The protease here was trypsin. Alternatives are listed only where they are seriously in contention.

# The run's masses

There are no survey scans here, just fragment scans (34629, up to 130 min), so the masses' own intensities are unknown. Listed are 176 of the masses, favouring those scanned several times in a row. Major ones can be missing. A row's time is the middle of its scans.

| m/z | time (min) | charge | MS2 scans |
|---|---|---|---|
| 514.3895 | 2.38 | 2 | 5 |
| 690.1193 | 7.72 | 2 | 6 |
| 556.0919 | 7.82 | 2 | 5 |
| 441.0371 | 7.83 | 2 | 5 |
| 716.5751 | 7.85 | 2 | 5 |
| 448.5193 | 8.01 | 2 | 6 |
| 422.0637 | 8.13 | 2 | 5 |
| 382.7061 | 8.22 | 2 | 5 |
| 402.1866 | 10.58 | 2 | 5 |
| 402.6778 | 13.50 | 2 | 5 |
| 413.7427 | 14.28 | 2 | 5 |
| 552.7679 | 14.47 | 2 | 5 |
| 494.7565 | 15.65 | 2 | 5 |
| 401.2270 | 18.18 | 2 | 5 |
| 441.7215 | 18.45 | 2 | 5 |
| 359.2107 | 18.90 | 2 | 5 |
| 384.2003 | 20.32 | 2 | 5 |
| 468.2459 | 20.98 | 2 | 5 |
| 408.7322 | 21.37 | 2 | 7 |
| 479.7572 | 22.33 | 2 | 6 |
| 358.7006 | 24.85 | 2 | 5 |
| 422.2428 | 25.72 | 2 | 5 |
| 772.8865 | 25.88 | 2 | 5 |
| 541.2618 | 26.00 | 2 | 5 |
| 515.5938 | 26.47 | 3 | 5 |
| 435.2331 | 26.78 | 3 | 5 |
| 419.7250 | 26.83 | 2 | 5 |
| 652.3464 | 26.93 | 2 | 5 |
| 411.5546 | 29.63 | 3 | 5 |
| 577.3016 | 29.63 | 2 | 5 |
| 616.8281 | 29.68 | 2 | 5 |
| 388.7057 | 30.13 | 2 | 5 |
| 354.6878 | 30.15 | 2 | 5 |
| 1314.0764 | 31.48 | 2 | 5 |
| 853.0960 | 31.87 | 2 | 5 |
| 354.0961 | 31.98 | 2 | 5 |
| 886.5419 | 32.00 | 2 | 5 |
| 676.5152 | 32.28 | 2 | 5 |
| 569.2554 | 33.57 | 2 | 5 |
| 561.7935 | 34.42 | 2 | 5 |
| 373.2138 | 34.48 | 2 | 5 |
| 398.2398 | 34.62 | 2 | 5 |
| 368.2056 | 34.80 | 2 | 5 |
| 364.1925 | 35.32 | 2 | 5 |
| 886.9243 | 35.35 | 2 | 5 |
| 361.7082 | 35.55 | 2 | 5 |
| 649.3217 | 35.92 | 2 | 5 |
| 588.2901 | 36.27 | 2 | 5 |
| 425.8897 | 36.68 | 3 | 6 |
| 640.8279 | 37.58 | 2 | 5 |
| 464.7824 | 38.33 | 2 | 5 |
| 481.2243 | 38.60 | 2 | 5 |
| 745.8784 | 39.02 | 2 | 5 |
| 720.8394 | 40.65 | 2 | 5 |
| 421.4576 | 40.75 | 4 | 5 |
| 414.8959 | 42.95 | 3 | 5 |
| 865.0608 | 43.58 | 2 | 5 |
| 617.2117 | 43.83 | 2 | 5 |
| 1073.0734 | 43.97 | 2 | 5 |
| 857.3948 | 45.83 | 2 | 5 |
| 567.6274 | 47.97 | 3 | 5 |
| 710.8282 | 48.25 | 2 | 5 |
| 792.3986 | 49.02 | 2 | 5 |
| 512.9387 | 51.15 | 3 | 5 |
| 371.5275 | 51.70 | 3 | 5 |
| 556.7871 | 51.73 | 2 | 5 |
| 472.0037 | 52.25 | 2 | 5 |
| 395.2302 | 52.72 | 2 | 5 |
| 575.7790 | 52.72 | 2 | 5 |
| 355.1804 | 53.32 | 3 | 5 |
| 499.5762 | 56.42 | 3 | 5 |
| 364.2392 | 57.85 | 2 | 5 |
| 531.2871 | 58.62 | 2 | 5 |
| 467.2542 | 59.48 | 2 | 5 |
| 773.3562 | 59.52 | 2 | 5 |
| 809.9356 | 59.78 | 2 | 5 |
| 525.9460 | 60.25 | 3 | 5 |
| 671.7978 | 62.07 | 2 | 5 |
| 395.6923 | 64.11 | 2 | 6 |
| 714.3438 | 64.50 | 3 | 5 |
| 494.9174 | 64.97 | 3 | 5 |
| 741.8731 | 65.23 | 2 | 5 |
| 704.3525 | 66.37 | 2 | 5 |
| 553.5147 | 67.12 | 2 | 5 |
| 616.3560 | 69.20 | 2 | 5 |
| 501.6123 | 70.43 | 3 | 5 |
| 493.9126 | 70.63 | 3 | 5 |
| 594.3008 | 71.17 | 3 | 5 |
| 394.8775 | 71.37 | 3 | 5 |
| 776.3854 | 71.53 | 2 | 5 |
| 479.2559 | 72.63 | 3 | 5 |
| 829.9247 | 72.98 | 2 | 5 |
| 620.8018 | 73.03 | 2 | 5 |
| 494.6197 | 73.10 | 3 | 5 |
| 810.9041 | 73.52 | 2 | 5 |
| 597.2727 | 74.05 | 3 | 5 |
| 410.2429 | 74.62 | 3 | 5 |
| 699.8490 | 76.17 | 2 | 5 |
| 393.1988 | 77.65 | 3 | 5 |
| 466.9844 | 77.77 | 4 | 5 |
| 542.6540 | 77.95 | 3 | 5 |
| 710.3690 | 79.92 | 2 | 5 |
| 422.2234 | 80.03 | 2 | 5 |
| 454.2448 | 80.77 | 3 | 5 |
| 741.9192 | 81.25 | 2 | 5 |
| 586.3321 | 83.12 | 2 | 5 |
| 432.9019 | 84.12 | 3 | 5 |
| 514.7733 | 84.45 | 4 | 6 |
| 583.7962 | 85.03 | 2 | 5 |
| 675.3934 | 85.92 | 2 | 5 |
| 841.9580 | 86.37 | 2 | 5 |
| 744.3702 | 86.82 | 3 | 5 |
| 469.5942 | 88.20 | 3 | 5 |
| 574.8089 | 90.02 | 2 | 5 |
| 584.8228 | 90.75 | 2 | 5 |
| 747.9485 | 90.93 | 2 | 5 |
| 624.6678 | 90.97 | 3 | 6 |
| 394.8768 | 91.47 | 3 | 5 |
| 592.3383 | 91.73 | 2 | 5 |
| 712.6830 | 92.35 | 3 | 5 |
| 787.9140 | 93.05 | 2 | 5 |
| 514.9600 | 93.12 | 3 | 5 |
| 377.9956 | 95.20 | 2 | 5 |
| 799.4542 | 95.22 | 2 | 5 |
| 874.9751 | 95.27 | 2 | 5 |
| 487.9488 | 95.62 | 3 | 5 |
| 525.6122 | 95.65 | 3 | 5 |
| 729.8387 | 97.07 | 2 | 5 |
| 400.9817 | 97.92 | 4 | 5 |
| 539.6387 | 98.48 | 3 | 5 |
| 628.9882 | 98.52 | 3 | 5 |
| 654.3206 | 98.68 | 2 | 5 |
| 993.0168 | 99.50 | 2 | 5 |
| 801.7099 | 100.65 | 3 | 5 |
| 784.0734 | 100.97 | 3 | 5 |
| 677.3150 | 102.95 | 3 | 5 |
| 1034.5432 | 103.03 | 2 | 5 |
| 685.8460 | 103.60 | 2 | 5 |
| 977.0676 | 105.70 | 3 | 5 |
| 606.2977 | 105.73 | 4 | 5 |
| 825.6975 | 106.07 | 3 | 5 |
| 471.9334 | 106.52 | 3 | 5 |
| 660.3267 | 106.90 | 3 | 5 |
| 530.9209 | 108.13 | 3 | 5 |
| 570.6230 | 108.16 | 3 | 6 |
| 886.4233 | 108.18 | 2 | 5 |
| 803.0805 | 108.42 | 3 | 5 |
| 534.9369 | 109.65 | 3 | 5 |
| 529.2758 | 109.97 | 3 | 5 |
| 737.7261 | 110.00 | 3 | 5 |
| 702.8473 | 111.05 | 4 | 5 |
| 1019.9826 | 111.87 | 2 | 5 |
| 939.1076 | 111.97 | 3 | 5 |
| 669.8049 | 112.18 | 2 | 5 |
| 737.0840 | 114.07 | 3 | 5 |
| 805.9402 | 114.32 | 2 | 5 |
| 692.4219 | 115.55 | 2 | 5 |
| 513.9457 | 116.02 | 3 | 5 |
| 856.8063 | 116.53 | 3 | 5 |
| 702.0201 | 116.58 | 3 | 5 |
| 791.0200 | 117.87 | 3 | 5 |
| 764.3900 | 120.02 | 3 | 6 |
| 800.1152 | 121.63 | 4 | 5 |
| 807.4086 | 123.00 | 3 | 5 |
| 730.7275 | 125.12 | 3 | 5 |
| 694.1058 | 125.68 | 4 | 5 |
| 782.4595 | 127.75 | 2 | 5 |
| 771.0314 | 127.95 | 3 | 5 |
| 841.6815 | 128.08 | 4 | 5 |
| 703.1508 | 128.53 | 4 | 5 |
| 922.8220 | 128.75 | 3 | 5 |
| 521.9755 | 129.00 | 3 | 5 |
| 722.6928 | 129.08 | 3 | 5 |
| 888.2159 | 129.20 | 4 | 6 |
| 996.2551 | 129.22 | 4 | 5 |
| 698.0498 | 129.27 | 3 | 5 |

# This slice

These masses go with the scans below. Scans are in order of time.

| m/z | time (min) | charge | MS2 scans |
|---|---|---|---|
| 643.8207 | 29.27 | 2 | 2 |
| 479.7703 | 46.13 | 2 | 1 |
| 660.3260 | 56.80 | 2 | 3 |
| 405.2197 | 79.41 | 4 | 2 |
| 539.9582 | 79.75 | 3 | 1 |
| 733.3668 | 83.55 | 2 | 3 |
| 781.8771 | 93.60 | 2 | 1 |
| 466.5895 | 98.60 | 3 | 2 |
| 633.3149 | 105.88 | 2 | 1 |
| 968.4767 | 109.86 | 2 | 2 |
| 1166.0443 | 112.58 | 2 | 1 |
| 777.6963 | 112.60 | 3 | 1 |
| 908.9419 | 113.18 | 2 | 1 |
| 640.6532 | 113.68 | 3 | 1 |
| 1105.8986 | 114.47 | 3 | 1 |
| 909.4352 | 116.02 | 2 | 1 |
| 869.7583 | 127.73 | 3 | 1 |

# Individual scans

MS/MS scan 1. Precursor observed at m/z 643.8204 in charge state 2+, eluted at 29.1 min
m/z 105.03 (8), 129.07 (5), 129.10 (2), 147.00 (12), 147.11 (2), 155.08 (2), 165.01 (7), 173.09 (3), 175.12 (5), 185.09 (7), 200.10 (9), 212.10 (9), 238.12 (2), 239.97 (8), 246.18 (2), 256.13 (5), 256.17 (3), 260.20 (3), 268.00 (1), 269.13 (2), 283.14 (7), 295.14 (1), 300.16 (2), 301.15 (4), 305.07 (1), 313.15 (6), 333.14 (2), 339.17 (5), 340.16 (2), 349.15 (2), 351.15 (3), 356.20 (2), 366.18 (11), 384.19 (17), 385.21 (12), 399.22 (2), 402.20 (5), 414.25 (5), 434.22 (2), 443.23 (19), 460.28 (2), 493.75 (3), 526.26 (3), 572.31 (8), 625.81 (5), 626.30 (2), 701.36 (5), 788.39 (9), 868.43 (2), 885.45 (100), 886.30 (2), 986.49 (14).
Fragment assignments: y1+ 175.12, y4+ 414.25, y6+ 572.31, y7+ 701.36, y8+ 788.39, y9+ 885.45, y9++ 443.23, y10+ 986.49, y10++ 493.75, b2+ 129.07, b3+ 200.10, b4+ 301.15, b5+ 402.20, y9-NH3+ 868.43, y9-H2O++ 434.22, b4-H2O+ 283.14, b5-H2O+ 384.19, int. AT-H2O 155.08, int. AT 173.09, int. PS 185.09, int. GTP-H2O 238.12, int. GTP 256.13, int. TTP 300.16
Match: AGATTPSEGTPAAR
Estimated probability: 99%

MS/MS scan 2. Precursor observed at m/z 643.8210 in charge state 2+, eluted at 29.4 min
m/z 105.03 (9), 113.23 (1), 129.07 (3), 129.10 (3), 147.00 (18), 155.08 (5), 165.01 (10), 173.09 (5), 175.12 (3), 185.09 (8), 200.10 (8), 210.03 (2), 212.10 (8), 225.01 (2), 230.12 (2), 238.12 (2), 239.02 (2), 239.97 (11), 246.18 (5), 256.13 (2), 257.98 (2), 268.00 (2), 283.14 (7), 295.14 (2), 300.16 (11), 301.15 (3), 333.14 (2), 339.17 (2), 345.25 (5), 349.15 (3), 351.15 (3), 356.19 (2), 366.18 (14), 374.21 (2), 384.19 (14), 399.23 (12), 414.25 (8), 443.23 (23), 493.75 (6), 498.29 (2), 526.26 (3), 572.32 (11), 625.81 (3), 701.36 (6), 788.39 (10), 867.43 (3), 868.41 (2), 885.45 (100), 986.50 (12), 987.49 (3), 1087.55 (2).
Same precursor as scan 1 and at about the same time. Recurring here: that scan's y4+, y6+, y7+, y8+, y9+, y9++, y10+ and y10++.
Fragment assignments: y1+ 175.12, y4+ 414.25, y6+ 572.32, y7+ 701.36, y8+ 788.39, y9+ 885.45, y9++ 443.23, y10+ 986.50, y10++ 493.75, y11+ 1087.55, b2+ 129.07, b3+ 200.10, b4+ 301.15, y9-H2O+ 867.43, y9-NH3+ 868.41, b4-H2O+ 283.14, b5-H2O+ 384.19, int. AT-H2O 155.08, int. AT 173.09, int. PS 185.09, int. GAT-H2O 212.10, int. GAT 230.12, int. GTP-H2O 238.12, int. GTP 256.13, int. TTP 300.16
Match: AGATTPSEGTPAAR
Estimated probability: 99%

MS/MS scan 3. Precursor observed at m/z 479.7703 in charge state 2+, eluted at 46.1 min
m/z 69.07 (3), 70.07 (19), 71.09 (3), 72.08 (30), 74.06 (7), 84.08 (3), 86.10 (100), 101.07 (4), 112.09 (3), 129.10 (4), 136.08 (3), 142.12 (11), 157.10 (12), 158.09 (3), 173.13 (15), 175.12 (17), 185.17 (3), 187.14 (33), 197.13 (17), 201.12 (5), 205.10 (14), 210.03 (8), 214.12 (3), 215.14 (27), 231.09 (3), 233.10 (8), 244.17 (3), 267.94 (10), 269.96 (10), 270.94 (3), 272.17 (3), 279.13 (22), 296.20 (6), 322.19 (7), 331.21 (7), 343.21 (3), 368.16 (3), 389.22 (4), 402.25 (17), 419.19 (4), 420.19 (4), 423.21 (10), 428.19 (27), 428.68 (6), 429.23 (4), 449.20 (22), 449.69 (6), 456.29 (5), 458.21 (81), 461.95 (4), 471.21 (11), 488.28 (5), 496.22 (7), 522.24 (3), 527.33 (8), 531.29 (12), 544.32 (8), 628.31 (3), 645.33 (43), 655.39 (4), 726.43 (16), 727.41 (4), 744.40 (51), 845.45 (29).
Fragment assignments: y1+ 175.12, y3+ 331.21, y4+ 402.25, y5+ 531.29, y6+ 645.33, y7+ 744.40, y8+ 845.45, b2+ 215.14, y1-NH3+ 158.09, y6-NH3+ 628.31, b2-H2O+ 197.13, b3-H2O+ 296.20, a2+ 187.14, int. GV-CO 129.10, int. GV 157.10, int. TV-CO 173.13, int. TV 201.12, int. VN 214.12, imm. V 72.08, imm. T 74.06, imm. L/I 86.10, imm. R-NH3 112.09
Match: ITVNEAGVR
Estimated probability: 99%

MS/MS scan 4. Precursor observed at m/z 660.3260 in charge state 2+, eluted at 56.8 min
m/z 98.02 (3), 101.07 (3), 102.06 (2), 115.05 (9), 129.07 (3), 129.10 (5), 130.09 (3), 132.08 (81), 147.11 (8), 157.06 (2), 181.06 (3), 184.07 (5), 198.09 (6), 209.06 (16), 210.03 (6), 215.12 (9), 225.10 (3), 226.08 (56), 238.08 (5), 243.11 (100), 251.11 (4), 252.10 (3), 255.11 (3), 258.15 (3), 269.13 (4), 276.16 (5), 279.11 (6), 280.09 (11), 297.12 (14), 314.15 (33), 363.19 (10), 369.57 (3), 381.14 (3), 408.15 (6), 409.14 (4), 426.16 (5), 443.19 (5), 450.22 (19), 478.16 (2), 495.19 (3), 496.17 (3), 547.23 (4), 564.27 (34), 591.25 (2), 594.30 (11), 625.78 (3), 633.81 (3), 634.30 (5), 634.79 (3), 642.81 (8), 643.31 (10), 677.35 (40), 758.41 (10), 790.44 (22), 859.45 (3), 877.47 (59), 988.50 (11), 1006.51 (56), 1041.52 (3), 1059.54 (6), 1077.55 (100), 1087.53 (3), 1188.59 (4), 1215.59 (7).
Fragment assignments: y1+ 147.11, y2+ 276.16, y3+ 363.19, y4+ 450.22, y5+ 564.27, y6+ 677.35, y7+ 790.44, y8+ 877.47, y9+ 1006.51, y10+ 1077.55, b2+ 243.11, b3+ 314.15, b4+ 443.19, b6+ 643.31, y1-H2O+ 129.10, y1-NH3+ 130.09, y2-H2O+ 258.15, y5-NH3+ 547.23, y8-H2O+ 859.45, y9-H2O+ 988.50, y10-H2O+ 1059.54, y11-NH3+ 1188.59, y11-H2O++ 594.30, b2-H2O+ 225.10, b2-NH3+ 226.08, b3-NH3+ 297.12, b4-NH3+ 426.16, a2+ 215.12, imm. Q 101.07, imm. E 102.06
Match: NQAESLLNSSEK
Estimated probability: 99%

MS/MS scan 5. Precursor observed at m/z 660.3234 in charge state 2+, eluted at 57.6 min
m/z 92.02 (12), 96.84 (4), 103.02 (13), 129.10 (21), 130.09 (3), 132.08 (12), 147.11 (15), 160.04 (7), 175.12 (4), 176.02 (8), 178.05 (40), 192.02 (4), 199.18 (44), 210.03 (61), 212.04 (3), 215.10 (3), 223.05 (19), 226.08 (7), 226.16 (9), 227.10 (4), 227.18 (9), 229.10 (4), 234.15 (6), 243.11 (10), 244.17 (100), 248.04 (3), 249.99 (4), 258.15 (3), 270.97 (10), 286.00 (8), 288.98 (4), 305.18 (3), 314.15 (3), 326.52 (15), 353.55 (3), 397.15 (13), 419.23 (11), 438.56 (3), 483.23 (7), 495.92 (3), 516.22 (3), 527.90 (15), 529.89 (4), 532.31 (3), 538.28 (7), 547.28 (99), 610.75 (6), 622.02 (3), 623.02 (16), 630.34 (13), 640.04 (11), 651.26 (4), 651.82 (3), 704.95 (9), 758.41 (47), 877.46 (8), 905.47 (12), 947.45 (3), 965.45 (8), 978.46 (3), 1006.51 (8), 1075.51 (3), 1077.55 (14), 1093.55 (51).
Fragment assignments: y1+ 147.11, y2+ 234.15, y3+ 305.18, y4+ 419.23, y5+ 532.31, y7+ 758.41, y8+ 905.47, b4+ 243.11, y1-H2O+ 129.10, y1-NH3+ 130.09, b6-NH3+ 397.15
Match: AGGGGNFPEINASK via the M+1 peak
Estimated probability: 90%

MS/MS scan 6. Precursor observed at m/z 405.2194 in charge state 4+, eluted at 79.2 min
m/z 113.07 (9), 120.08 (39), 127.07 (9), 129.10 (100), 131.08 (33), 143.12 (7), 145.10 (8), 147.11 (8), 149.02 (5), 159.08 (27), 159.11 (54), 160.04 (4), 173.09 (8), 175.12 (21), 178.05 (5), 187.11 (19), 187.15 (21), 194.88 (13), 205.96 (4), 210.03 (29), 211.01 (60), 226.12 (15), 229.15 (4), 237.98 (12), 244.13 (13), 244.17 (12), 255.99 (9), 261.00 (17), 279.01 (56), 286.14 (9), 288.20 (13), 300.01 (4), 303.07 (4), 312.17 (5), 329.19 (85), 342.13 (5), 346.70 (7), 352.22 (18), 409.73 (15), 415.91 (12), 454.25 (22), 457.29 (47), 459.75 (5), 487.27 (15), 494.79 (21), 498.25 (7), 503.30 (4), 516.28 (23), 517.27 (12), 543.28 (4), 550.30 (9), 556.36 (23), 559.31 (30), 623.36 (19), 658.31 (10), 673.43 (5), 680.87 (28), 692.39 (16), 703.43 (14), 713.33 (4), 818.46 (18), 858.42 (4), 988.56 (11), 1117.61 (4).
Fragment assignments: y1+ 175.12, y3+ 329.19, y4+ 457.29, y4++ 229.15, y5+ 556.36, y6+ 703.43, y6++ 352.22, y7+ 818.46, y7++ 409.73, y9+ 988.56, y9++ 494.79, y10+ 1117.61, y10++ 559.31, y11++ 623.36, y11+++ 415.91, y12++ 680.87, y12+++ 454.25, y13+++ 487.27, y14+++ 516.28, b2+ 159.08, y3-NH3+ 312.17, y10-H2O++ 550.30, a2+ 131.08, int. SV-CO 159.11, int. SV 187.11, int. DK 244.13, int. GID 286.14, imm. F 120.08
Match: ASVDKEGIDFVKPGR
Estimated probability: 99%

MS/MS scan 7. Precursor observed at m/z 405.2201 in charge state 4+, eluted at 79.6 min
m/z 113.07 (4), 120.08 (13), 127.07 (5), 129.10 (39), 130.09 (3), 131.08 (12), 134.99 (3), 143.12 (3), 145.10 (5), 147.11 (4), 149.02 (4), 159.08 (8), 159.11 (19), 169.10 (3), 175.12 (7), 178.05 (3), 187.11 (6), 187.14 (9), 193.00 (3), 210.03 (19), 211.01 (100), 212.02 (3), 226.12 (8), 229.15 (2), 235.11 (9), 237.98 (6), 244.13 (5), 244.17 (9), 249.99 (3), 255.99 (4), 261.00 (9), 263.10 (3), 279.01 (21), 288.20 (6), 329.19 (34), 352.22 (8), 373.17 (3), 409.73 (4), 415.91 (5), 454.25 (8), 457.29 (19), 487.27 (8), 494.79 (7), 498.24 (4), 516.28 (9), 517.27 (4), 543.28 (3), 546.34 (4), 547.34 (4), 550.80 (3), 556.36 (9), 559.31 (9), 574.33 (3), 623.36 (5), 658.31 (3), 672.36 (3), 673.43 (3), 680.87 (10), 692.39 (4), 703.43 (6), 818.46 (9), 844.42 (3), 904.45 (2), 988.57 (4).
Same precursor as scan 6 and at about the same time. The peaks in common include that scan's y9++, y10++, y11++, y11+++, y12++, y12+++, y13+++ and y14+++.
Fragment assignments: y1+ 175.12, y3+ 329.19, y4+ 457.29, y4++ 229.15, y5+ 556.36, y6+ 703.43, y6++ 352.22, y7+ 818.46, y7++ 409.73, y9+ 988.57, y9++ 494.79, y10++ 559.31, y11++ 623.36, y11+++ 415.91, y12++ 680.87, y12+++ 454.25, y13+++ 487.27, y14+++ 516.28, b2+ 159.08, b4+ 373.17, a2+ 131.08, imm. F 120.08
Match: ASVDKEGIDFVKPGR
Estimated probability: 99%

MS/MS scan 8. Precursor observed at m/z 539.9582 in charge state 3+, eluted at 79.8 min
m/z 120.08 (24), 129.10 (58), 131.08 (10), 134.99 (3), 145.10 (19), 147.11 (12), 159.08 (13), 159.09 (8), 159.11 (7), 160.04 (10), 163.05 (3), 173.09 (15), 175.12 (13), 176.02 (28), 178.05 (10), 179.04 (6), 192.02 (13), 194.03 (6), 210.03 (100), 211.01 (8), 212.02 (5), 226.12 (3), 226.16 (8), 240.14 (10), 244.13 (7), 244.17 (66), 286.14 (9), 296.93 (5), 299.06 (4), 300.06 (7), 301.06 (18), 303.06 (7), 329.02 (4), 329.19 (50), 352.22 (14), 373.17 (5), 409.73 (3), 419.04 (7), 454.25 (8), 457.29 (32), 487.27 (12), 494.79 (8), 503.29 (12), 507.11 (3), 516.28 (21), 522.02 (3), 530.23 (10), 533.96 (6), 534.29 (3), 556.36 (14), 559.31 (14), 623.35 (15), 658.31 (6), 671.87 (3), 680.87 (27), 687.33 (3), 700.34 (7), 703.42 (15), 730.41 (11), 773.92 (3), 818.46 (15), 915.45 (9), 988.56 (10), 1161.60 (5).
Same neutral mass as scan 7, in a different charge state and at about the same time. Recurring here: scan 7's y9+, y9++, y10++, y11++, y12++, y12+++, y13+++ and y14+++.
Fragment assignments: y1+ 175.12, y3+ 329.19, y4+ 457.29, y5+ 556.36, y6+ 703.42, y6++ 352.22, y7+ 818.46, y7++ 409.73, y9+ 988.56, y9++ 494.79, y10++ 559.31, y11++ 623.35, y12++ 680.87, y12+++ 454.25, y13++ 730.41, y13+++ 487.27, y14++ 773.92, y14+++ 516.28, b2+ 159.08, b4+ 373.17, b7+ 687.33, b9+ 915.45, y12-H2O++ 671.87, b3-H2O+ 240.14, a2+ 131.08, precursor-H2O+++ 533.96, precursor-NH3+++ 534.29, int. GID 286.14, imm. F 120.08
Match: ASVDKEGIDFVKPGR
Estimated probability: 99%

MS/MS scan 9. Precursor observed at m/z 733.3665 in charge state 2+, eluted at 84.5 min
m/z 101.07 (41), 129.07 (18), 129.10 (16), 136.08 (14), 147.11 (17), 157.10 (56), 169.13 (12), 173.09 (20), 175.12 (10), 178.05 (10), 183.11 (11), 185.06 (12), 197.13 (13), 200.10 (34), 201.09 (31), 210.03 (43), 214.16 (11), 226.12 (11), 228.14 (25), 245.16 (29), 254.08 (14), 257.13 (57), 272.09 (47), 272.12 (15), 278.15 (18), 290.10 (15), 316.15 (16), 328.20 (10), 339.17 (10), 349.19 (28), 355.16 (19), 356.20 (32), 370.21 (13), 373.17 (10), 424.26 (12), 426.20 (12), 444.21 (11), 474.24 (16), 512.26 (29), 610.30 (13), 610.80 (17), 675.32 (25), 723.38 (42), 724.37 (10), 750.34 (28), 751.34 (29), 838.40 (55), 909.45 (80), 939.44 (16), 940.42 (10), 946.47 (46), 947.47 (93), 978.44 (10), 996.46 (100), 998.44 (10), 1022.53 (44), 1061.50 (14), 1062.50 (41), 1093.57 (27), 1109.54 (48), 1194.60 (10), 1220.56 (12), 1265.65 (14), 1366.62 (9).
Fragment assignments: y1+ 175.12, y7+ 723.38, y8+ 838.40, y9+ 909.45, y10+ 1022.53, y11+ 1093.57, y13+ 1265.65, b2+ 201.09, b3+ 272.12, b4+ 373.17, b5+ 444.21, b4-H2O+ 355.16, b5-H2O+ 426.20, a2+ 173.09, precursor-H2O++ 724.37
Match: AEATALADGSVFTGR
Estimated probability: 99%
Probably mixed in: VGAQLGTYYYAMK (2+), giving y1+ 147.11, b2+ 157.10, b3+ 228.14, y2+ 278.15, y3+ 349.19, b4+ 356.20, y4+ 512.26, y5+ 675.32, y8+ 996.46, y9+ 1109.54

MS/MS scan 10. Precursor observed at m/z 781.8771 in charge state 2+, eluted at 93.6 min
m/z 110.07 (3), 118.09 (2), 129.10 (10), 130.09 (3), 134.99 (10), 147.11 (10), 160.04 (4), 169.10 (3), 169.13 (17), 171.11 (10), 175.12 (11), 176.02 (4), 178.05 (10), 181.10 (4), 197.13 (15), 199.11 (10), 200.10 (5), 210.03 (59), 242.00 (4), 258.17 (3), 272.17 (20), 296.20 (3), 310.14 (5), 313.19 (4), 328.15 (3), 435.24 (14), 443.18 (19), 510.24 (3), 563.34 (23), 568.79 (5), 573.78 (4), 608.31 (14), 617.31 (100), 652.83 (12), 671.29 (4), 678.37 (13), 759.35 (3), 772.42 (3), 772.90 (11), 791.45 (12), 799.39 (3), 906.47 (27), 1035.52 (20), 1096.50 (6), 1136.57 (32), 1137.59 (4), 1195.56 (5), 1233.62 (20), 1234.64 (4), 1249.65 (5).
Fragment assignments: y1+ 175.12, y2+ 272.17, y3+ 435.24, y4+ 563.34, y5+ 678.37, y6+ 791.45, y7+ 906.47, y8+ 1035.52, y9+ 1136.57, y9++ 568.79, y10+ 1233.62, y10++ 617.31, y11++ 652.83, y10-H2O++ 608.31, b5-H2O+ 510.24, int. AP 169.10, int. PT-CO 171.11, int. PT-H2O 181.10, int. PT 199.11, int. PTE-H2O 310.14, int. PTE 328.15, int. PTED 443.18, int. PTEDLD 671.29
Match: [-17.0265]-QFAPTEDLDKYPR
Estimated probability: 99%

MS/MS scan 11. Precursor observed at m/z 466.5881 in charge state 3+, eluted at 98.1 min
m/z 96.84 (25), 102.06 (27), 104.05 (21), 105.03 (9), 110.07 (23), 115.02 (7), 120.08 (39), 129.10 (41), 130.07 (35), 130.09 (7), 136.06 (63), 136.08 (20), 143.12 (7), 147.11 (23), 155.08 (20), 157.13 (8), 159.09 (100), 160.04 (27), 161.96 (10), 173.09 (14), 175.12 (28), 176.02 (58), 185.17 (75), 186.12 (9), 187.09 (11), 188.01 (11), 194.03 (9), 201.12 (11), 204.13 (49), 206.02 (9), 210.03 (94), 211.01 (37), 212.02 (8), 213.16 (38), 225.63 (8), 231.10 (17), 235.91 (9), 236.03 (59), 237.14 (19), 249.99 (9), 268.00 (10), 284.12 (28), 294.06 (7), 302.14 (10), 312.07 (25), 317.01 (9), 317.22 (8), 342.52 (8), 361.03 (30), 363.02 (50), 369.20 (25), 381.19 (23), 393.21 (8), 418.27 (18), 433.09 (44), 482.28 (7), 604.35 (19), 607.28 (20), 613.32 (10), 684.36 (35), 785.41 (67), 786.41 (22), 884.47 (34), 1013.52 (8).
Fragment assignments: y1+ 175.12, y3+ 369.20, y4+ 482.28, y5+ 613.32, y6+ 684.36, y7+ 785.41, y7++ 393.21, y8+ 884.47, y9+ 1013.52, b2+ 213.16, a2+ 185.17, int. ATE-H2O 284.12, int. ATE 302.14, imm. E 102.06, imm. M 104.05, imm. H 110.07
Match: VLATEVTAMLHGR
Estimated probability: 90%

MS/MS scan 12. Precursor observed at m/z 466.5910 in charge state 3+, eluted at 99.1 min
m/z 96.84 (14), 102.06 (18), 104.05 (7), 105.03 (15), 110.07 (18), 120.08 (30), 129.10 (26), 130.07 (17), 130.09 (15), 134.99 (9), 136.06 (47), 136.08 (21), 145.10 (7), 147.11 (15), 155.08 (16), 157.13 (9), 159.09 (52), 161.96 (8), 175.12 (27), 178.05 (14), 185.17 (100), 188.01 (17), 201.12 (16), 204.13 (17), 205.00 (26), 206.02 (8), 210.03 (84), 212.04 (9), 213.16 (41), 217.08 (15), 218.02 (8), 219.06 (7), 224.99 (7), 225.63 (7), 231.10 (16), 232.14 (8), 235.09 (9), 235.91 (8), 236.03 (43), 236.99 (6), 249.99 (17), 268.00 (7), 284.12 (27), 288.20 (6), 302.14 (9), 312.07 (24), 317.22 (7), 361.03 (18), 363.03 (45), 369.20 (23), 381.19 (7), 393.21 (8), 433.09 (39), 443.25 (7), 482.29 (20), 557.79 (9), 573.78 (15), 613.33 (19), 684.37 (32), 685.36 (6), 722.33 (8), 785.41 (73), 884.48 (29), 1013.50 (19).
The same precursor as scan 11. Shared peaks include that scan's y1+, y3+, y4+, y5+, y6+, y7+, y7++ and y8+.
Fragment assignments: y1+ 175.12, y2+ 232.14, y3+ 369.20, y4+ 482.29, y5+ 613.33, y6+ 684.37, y7+ 785.41, y7++ 393.21, y8+ 884.48, y10++ 557.79, b2+ 213.16, a2+ 185.17, int. ATE-H2O 284.12, int. ATE 302.14, imm. E 102.06, imm. M 104.05, imm. H 110.07
Match: VLATEVTAMLHGR
Estimated probability: 99%

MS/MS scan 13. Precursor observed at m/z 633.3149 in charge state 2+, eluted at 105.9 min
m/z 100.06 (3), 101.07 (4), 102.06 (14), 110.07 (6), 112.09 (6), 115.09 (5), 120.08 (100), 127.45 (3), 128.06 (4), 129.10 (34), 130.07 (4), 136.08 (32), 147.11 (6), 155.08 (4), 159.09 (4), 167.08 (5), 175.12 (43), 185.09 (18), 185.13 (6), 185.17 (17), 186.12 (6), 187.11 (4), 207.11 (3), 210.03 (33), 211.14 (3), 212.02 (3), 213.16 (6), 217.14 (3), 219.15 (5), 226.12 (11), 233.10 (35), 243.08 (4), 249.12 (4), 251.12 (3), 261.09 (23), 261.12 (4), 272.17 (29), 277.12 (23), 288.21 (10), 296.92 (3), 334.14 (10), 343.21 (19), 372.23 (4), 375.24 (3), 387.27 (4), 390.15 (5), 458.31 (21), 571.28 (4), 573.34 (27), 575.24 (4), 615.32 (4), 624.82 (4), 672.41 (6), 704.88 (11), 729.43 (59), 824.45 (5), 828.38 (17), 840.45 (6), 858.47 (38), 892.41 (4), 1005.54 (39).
Fragment assignments: y1+ 175.12, y2+ 288.21, y3+ 387.27, y4+ 458.31, y5+ 573.34, y6+ 672.41, y7+ 729.43, y8+ 858.47, y9+ 1005.54, b2+ 261.09, y8-H2O+ 840.45, b2-H2O+ 243.08, b3-H2O+ 390.15, a1+ 102.06, a2+ 233.10, int. VL-CO 185.17, int. VL 213.16, int. FE-CO 249.12, int. FE 277.12, int. FEG 334.14, imm. R-NH3 112.09, imm. F 120.08
Match: EMFEGVDAVLR
Estimated probability: 99%

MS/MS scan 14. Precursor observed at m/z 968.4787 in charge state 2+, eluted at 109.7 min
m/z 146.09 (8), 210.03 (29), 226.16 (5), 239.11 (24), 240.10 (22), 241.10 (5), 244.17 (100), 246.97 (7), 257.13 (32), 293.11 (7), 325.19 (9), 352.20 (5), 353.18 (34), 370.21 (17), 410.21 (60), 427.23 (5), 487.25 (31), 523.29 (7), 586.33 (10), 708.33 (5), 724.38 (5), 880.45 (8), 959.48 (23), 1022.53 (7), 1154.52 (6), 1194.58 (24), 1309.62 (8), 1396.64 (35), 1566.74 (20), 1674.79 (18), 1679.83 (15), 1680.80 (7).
Fragment assignments: y2+ 244.17, y5+ 487.25, y6+ 586.33, y8+ 880.45, y10+ 1022.53, y12+ 1194.58, y13+ 1309.62, y14+ 1396.64, y16+ 1566.74, y17+ 1679.83, b2+ 257.13, b3+ 370.21, b4+ 427.23, y2-H2O+ 226.16, b2-H2O+ 239.11, b2-NH3+ 240.10, b3-H2O+ 352.20, b3-NH3+ 353.18, b4-NH3+ 410.21, b5-NH3+ 523.29, b17-H2O+ 1674.79, precursor-H2O++ 959.48
Match: QQLGLSDGDAAFFVAGDPK
Estimated probability: 99%

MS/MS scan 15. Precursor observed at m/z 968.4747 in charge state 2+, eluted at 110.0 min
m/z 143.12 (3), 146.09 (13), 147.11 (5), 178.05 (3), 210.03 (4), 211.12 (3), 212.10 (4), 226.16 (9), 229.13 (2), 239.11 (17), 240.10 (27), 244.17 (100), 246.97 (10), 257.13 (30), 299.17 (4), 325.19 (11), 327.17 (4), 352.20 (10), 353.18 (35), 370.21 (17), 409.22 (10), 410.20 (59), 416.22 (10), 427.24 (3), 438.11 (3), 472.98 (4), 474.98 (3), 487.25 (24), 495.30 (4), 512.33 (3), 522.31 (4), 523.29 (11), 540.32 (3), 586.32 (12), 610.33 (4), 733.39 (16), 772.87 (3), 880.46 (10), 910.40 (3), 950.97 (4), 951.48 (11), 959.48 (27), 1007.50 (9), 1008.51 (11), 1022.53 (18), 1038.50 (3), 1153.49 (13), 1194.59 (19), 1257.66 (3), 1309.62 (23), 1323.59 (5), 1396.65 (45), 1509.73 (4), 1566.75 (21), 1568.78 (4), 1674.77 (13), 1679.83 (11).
The same precursor as scan 14 and at about the same time. Shared peaks include that scan's y6+, y8+, y10+, y12+, y13+, y14+, y16+ and y17+.
Fragment assignments: y1+ 147.11, y2+ 244.17, y4+ 416.22, y5+ 487.25, y6+ 586.32, y7+ 733.39, y8+ 880.46, y9+ 951.48, y10+ 1022.53, y12+ 1194.59, y13+ 1309.62, y14+ 1396.65, y15+ 1509.73, y16+ 1566.75, y17+ 1679.83, b2+ 257.13, b3+ 370.21, b4+ 427.24, b5+ 540.32, y2-H2O+ 226.16, b2-H2O+ 239.11, b2-NH3+ 240.10, b3-H2O+ 352.20, b3-NH3+ 353.18, b4-H2O+ 409.22, b4-NH3+ 410.20, b5-H2O+ 522.31, b5-NH3+ 523.29, b6-NH3+ 610.33, b11-H2O+ 1038.50, b17-H2O+ 1674.77, a2+ 229.13, a5+ 512.33, precursor-H2O++ 959.48, int. QLG 299.17
Match: QQLGLSDGDAAFFVAGDPK
Estimated probability: 99%

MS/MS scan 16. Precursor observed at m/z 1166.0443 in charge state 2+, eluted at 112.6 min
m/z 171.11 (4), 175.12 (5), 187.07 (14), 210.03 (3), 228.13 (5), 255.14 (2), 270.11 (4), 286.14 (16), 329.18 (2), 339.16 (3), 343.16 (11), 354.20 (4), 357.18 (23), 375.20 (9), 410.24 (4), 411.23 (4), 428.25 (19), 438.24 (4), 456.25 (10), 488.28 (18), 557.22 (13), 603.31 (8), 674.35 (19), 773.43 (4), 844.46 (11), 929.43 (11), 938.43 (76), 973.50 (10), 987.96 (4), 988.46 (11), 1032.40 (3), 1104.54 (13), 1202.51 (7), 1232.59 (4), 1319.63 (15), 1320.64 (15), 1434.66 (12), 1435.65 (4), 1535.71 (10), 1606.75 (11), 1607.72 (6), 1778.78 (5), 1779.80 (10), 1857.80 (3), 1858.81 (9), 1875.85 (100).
Fragment assignments: y1+ 175.12, y3+ 375.20, y4+ 488.28, y5+ 603.31, y6+ 674.35, y7+ 773.43, y8+ 844.46, y9+ 973.50, y10+ 1104.54, y11+ 1232.59, y12+ 1319.63, y13+ 1434.66, y14+ 1535.71, y15+ 1606.75, y17+ 1778.78, y18+ 1875.85, y18++ 938.43, y19++ 987.96, b2+ 171.11, b3+ 228.13, b4+ 357.18, b5+ 456.25, y18-NH3+ 1858.81, y18-H2O++ 929.43, b4-H2O+ 339.16, b5-H2O+ 438.24, a4+ 329.18, a5+ 428.25, int. GE 187.07, int. PGD 270.11, int. GEV 286.14, int. PGDATD 557.22, y12+ isotope 1320.64, y17+ isotope 1779.80
Match: GIGEVPGDATDSQMEAVADIAER
Estimated probability: 99%

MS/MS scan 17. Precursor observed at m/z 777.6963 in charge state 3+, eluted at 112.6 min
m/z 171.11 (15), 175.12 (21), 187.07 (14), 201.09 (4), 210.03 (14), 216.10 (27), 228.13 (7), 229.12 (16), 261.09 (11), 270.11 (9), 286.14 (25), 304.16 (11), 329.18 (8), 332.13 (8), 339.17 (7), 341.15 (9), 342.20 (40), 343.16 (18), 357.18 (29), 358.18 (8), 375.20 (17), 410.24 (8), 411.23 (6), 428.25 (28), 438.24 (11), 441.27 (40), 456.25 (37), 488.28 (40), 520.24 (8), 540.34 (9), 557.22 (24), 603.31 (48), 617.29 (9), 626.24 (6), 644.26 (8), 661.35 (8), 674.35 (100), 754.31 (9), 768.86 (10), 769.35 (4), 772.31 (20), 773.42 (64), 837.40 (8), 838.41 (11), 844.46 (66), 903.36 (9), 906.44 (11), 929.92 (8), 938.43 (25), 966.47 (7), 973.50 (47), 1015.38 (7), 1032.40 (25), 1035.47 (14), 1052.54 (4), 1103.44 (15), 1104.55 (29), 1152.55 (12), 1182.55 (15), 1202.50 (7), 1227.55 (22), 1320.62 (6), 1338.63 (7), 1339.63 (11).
Same neutral mass as scan 16, in a different charge state and at about the same time. The peaks in common include scan 16's y4+, y5+, y6+, y7+, y8+, y9+, y10+ and y18++.
Fragment assignments: y1+ 175.12, y2+ 304.16, y3+ 375.20, y4+ 488.28, y5+ 603.31, y6+ 674.35, y7+ 773.42, y8+ 844.46, y9+ 973.50, y10+ 1104.55, y18++ 938.43, b2+ 171.11, b3+ 228.13, b4+ 357.18, b5+ 456.25, b13+ 1227.55, y3-NH3+ 358.18, b4-H2O+ 339.17, b5-H2O+ 438.24, a4+ 329.18, a5+ 428.25, int. GE 187.07, int. EA 201.09, int. SQ 216.10, int. EV 229.12, int. ME 261.09, int. PGD 270.11, int. GEV 286.14, int. MEA 332.13, int. PGDA 341.15, int. PGDATD 557.22
Match: GIGEVPGDATDSQMEAVADIAER
Estimated probability: 99%

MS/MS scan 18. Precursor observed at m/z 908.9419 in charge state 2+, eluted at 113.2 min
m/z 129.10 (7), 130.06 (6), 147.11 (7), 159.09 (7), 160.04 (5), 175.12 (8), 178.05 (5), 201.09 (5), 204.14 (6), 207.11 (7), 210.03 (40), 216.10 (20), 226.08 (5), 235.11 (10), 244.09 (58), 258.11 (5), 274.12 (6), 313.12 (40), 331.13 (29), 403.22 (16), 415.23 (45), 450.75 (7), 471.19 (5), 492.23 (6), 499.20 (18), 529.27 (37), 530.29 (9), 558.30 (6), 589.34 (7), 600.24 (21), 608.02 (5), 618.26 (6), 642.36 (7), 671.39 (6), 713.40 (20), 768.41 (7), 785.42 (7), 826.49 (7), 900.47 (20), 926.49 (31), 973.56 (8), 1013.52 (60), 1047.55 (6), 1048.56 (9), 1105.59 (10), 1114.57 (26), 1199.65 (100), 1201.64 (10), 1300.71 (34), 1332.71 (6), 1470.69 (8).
Fragment assignments: y1+ 147.11, y2+ 204.14, y4+ 415.23, y5+ 529.27, y6+ 642.36, y7+ 713.40, y8+ 826.49, y9+ 973.56, y11+ 1199.65, y12+ 1300.71, b2+ 244.09, b3+ 331.13, b5+ 618.26, y1-H2O+ 129.10, b2-H2O+ 226.08, b3-H2O+ 313.12, b4-H2O+ 499.20, b5-H2O+ 600.24, a2+ 216.10, int. SW 274.12, int. PEFLA 558.30, imm. W 159.09
Match: NESWTPEFLALNPNGK
Estimated probability: 90%

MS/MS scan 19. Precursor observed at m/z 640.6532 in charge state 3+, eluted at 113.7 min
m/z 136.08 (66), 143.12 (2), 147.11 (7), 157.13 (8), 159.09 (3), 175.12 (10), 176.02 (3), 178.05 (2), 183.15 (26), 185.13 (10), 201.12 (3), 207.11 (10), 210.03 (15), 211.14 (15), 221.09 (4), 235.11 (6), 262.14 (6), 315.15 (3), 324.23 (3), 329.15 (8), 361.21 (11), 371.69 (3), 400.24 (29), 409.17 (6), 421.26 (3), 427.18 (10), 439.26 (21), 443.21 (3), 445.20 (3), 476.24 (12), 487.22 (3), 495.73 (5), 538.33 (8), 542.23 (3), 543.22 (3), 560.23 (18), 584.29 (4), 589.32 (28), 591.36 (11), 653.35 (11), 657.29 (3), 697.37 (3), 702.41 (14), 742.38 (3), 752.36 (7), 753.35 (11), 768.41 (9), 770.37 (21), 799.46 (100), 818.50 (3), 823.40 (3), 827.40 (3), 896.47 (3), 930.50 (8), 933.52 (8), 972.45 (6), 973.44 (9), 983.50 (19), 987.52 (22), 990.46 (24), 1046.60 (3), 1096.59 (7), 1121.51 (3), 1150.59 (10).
Fragment assignments: y1+ 147.11, y2+ 262.14, y3+ 361.21, y4+ 476.24, y5+ 589.32, y6+ 702.41, y7+ 799.46, y7++ 400.24, y8+ 930.50, y9+ 987.52, y10+ 1150.59, b5+ 560.23, b6+ 657.29, b6++ 329.15, b7+ 770.37, b9+ 990.46, b9++ 495.73, b10+ 1121.51, b5-H2O+ 542.23, b7-H2O+ 752.36, b7-NH3+ 753.35, b9-H2O+ 972.45, b9-NH3+ 973.44, b9-NH3++ 487.22, int. PI-CO 183.15, int. PI 211.14, int. YG 221.09, int. PIL 324.23, int. PILD 439.26, int. LDVD 443.21, int. PILDV 538.33, int. PILDVD 653.35, imm. Y 136.08
Match: DDKNSPIYGMPILDVDK
Estimated probability: 99%
Probably mixed in: ALISQALFFDR (2+), giving y1+ 175.12, b2+ 185.13, y4+ 584.29, y6+ 768.41, y7+ 896.47, y8+ 983.50, y9+ 1096.59

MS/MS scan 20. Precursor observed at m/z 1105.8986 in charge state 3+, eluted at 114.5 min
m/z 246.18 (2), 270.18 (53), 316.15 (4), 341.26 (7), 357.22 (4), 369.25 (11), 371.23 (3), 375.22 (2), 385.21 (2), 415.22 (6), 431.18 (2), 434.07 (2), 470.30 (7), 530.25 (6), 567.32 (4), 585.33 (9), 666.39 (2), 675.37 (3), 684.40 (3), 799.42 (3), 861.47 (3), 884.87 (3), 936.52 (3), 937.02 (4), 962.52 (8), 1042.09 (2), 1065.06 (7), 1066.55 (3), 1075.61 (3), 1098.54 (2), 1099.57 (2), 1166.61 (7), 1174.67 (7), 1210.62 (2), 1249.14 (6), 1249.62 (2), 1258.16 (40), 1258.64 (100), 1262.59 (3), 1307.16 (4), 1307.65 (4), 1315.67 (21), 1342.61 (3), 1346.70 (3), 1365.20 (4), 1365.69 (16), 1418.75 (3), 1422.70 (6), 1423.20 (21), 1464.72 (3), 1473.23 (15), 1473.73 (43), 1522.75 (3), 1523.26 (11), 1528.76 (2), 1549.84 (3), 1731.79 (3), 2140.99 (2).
Fragment assignments: y2+ 246.18, y3+ 375.22, y6+ 675.37, y8+ 861.47, y9+ 962.52, y10+ 1075.61, y11+ 1174.67, y13+ 1346.70, y18++ 936.52, y21++ 1065.06, y25++ 1258.16, y26++ 1315.67, y27++ 1365.20, y28++ 1422.70, y29++ 1473.23, y30++ 1522.75, b3+ 270.18, b4+ 369.25, b5+ 470.30, b6+ 585.33, b7+ 684.40, b8+ 799.42, y3-H2O+ 357.22, y25-H2O++ 1249.14, y25-NH3++ 1249.62, y26-NH3++ 1307.16, y29-NH3++ 1464.72, b6-H2O+ 567.32, b7-H2O+ 666.39, a4+ 341.26, precursor-NH3+++ 1099.57, int. VTD 316.15, int. GDVI 385.21, int. VVTD 415.22, int. TDVD 431.18, y18++ isotope 937.02, y27++ isotope 1365.69, y28++ isotope 1423.20, y29++ isotope 1473.73, y30++ isotope 1523.26
Match: GLVVTDVDPSSDAADRGIQAGDVITSVNSVEVK via the M+2 peak
Estimated probability: 99%

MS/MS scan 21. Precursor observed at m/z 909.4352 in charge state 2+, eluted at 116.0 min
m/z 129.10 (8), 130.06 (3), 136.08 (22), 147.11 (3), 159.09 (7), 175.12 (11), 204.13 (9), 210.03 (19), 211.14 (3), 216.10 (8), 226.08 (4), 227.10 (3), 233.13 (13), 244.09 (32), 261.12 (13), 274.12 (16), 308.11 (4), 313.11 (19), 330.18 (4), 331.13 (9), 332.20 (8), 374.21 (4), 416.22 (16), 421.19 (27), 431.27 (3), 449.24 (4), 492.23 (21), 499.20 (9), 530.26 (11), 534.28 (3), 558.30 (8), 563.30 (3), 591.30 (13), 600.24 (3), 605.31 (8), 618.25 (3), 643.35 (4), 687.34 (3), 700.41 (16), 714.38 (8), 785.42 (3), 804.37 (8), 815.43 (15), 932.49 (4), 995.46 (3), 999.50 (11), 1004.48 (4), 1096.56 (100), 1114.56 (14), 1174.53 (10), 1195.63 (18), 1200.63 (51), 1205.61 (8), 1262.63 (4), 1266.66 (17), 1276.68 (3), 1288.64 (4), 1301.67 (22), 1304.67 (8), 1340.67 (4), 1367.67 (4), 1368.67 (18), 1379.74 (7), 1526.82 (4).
Compared with scan 18, the neutral mass is about 0.99 Da heavier. Shared peaks include that scan's b2+, b3+, b5+, y1+ and y2+. Moved by the same mass: scan 18's y4+ to 416.22, y5+ to 530.26, y6+ to 643.35, y7+ to 714.38, y11+ to 1200.63.
Fragment assignments: y1+ 147.11, y2+ 204.13, y4+ 416.22, y5+ 530.26, y6+ 643.35, y7+ 714.38, y11+ 1200.63, y12+ 1301.67, b2+ 244.09, b3+ 331.13, b5+ 618.25, b11+ 1288.64, y1-H2O+ 129.10, b2-H2O+ 226.08, b3-H2O+ 313.11, b4-H2O+ 499.20, b5-H2O+ 600.24, a2+ 216.10, int. FLA 332.20, int. PEFLA 558.30, imm. W 159.09
Match: NESWTPEFLALNPN[+0.9840]GK
Estimated probability: 95%

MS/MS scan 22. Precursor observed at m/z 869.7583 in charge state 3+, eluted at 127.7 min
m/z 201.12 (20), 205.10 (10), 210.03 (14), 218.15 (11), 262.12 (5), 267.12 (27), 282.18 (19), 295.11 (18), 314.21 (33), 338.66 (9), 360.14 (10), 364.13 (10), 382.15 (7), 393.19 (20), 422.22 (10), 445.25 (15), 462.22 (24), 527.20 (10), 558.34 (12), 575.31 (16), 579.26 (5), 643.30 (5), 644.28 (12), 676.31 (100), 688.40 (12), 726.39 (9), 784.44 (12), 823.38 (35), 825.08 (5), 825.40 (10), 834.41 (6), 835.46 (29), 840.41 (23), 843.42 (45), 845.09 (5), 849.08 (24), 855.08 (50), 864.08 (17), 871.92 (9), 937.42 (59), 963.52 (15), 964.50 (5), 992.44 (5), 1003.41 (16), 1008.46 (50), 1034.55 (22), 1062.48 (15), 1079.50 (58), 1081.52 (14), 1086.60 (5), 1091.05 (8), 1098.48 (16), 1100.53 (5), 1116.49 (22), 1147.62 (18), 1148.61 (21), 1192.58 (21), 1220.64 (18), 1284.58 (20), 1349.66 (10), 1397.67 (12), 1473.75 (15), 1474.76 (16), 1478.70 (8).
Fragment assignments: nothing assigned
Match: not identified

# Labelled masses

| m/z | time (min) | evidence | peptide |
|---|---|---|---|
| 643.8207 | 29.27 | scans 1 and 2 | AGATTPSEGTPAAR |
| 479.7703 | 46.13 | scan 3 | ITVNEAGVR |
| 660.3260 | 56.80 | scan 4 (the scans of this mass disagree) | NQAESLLNSSEK |
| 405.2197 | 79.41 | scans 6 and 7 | ASVDKEGIDFVKPGR |
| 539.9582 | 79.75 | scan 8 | ASVDKEGIDFVKPGR |
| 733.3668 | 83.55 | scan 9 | AEATALADGSVFTGR |
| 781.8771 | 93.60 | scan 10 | [-17.0265]-QFAPTEDLDKYPR |
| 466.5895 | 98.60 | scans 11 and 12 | VLATEVTAMLHGR |
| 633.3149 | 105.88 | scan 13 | EMFEGVDAVLR |
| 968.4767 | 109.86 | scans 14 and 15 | QQLGLSDGDAAFFVAGDPK |
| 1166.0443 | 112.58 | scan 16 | GIGEVPGDATDSQMEAVADIAER |
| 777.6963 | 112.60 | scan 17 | GIGEVPGDATDSQMEAVADIAER |
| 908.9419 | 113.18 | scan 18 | NESWTPEFLALNPNGK |
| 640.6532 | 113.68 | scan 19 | DDKNSPIYGMPILDVDK |
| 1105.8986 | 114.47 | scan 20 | GLVVTDVDPSSDAADRGIQAGDVITSVNSVEVK via the M+2 peak |
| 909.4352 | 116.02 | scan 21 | NESWTPEFLALNPN[+0.9840]GK |
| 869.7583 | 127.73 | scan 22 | unlabelled |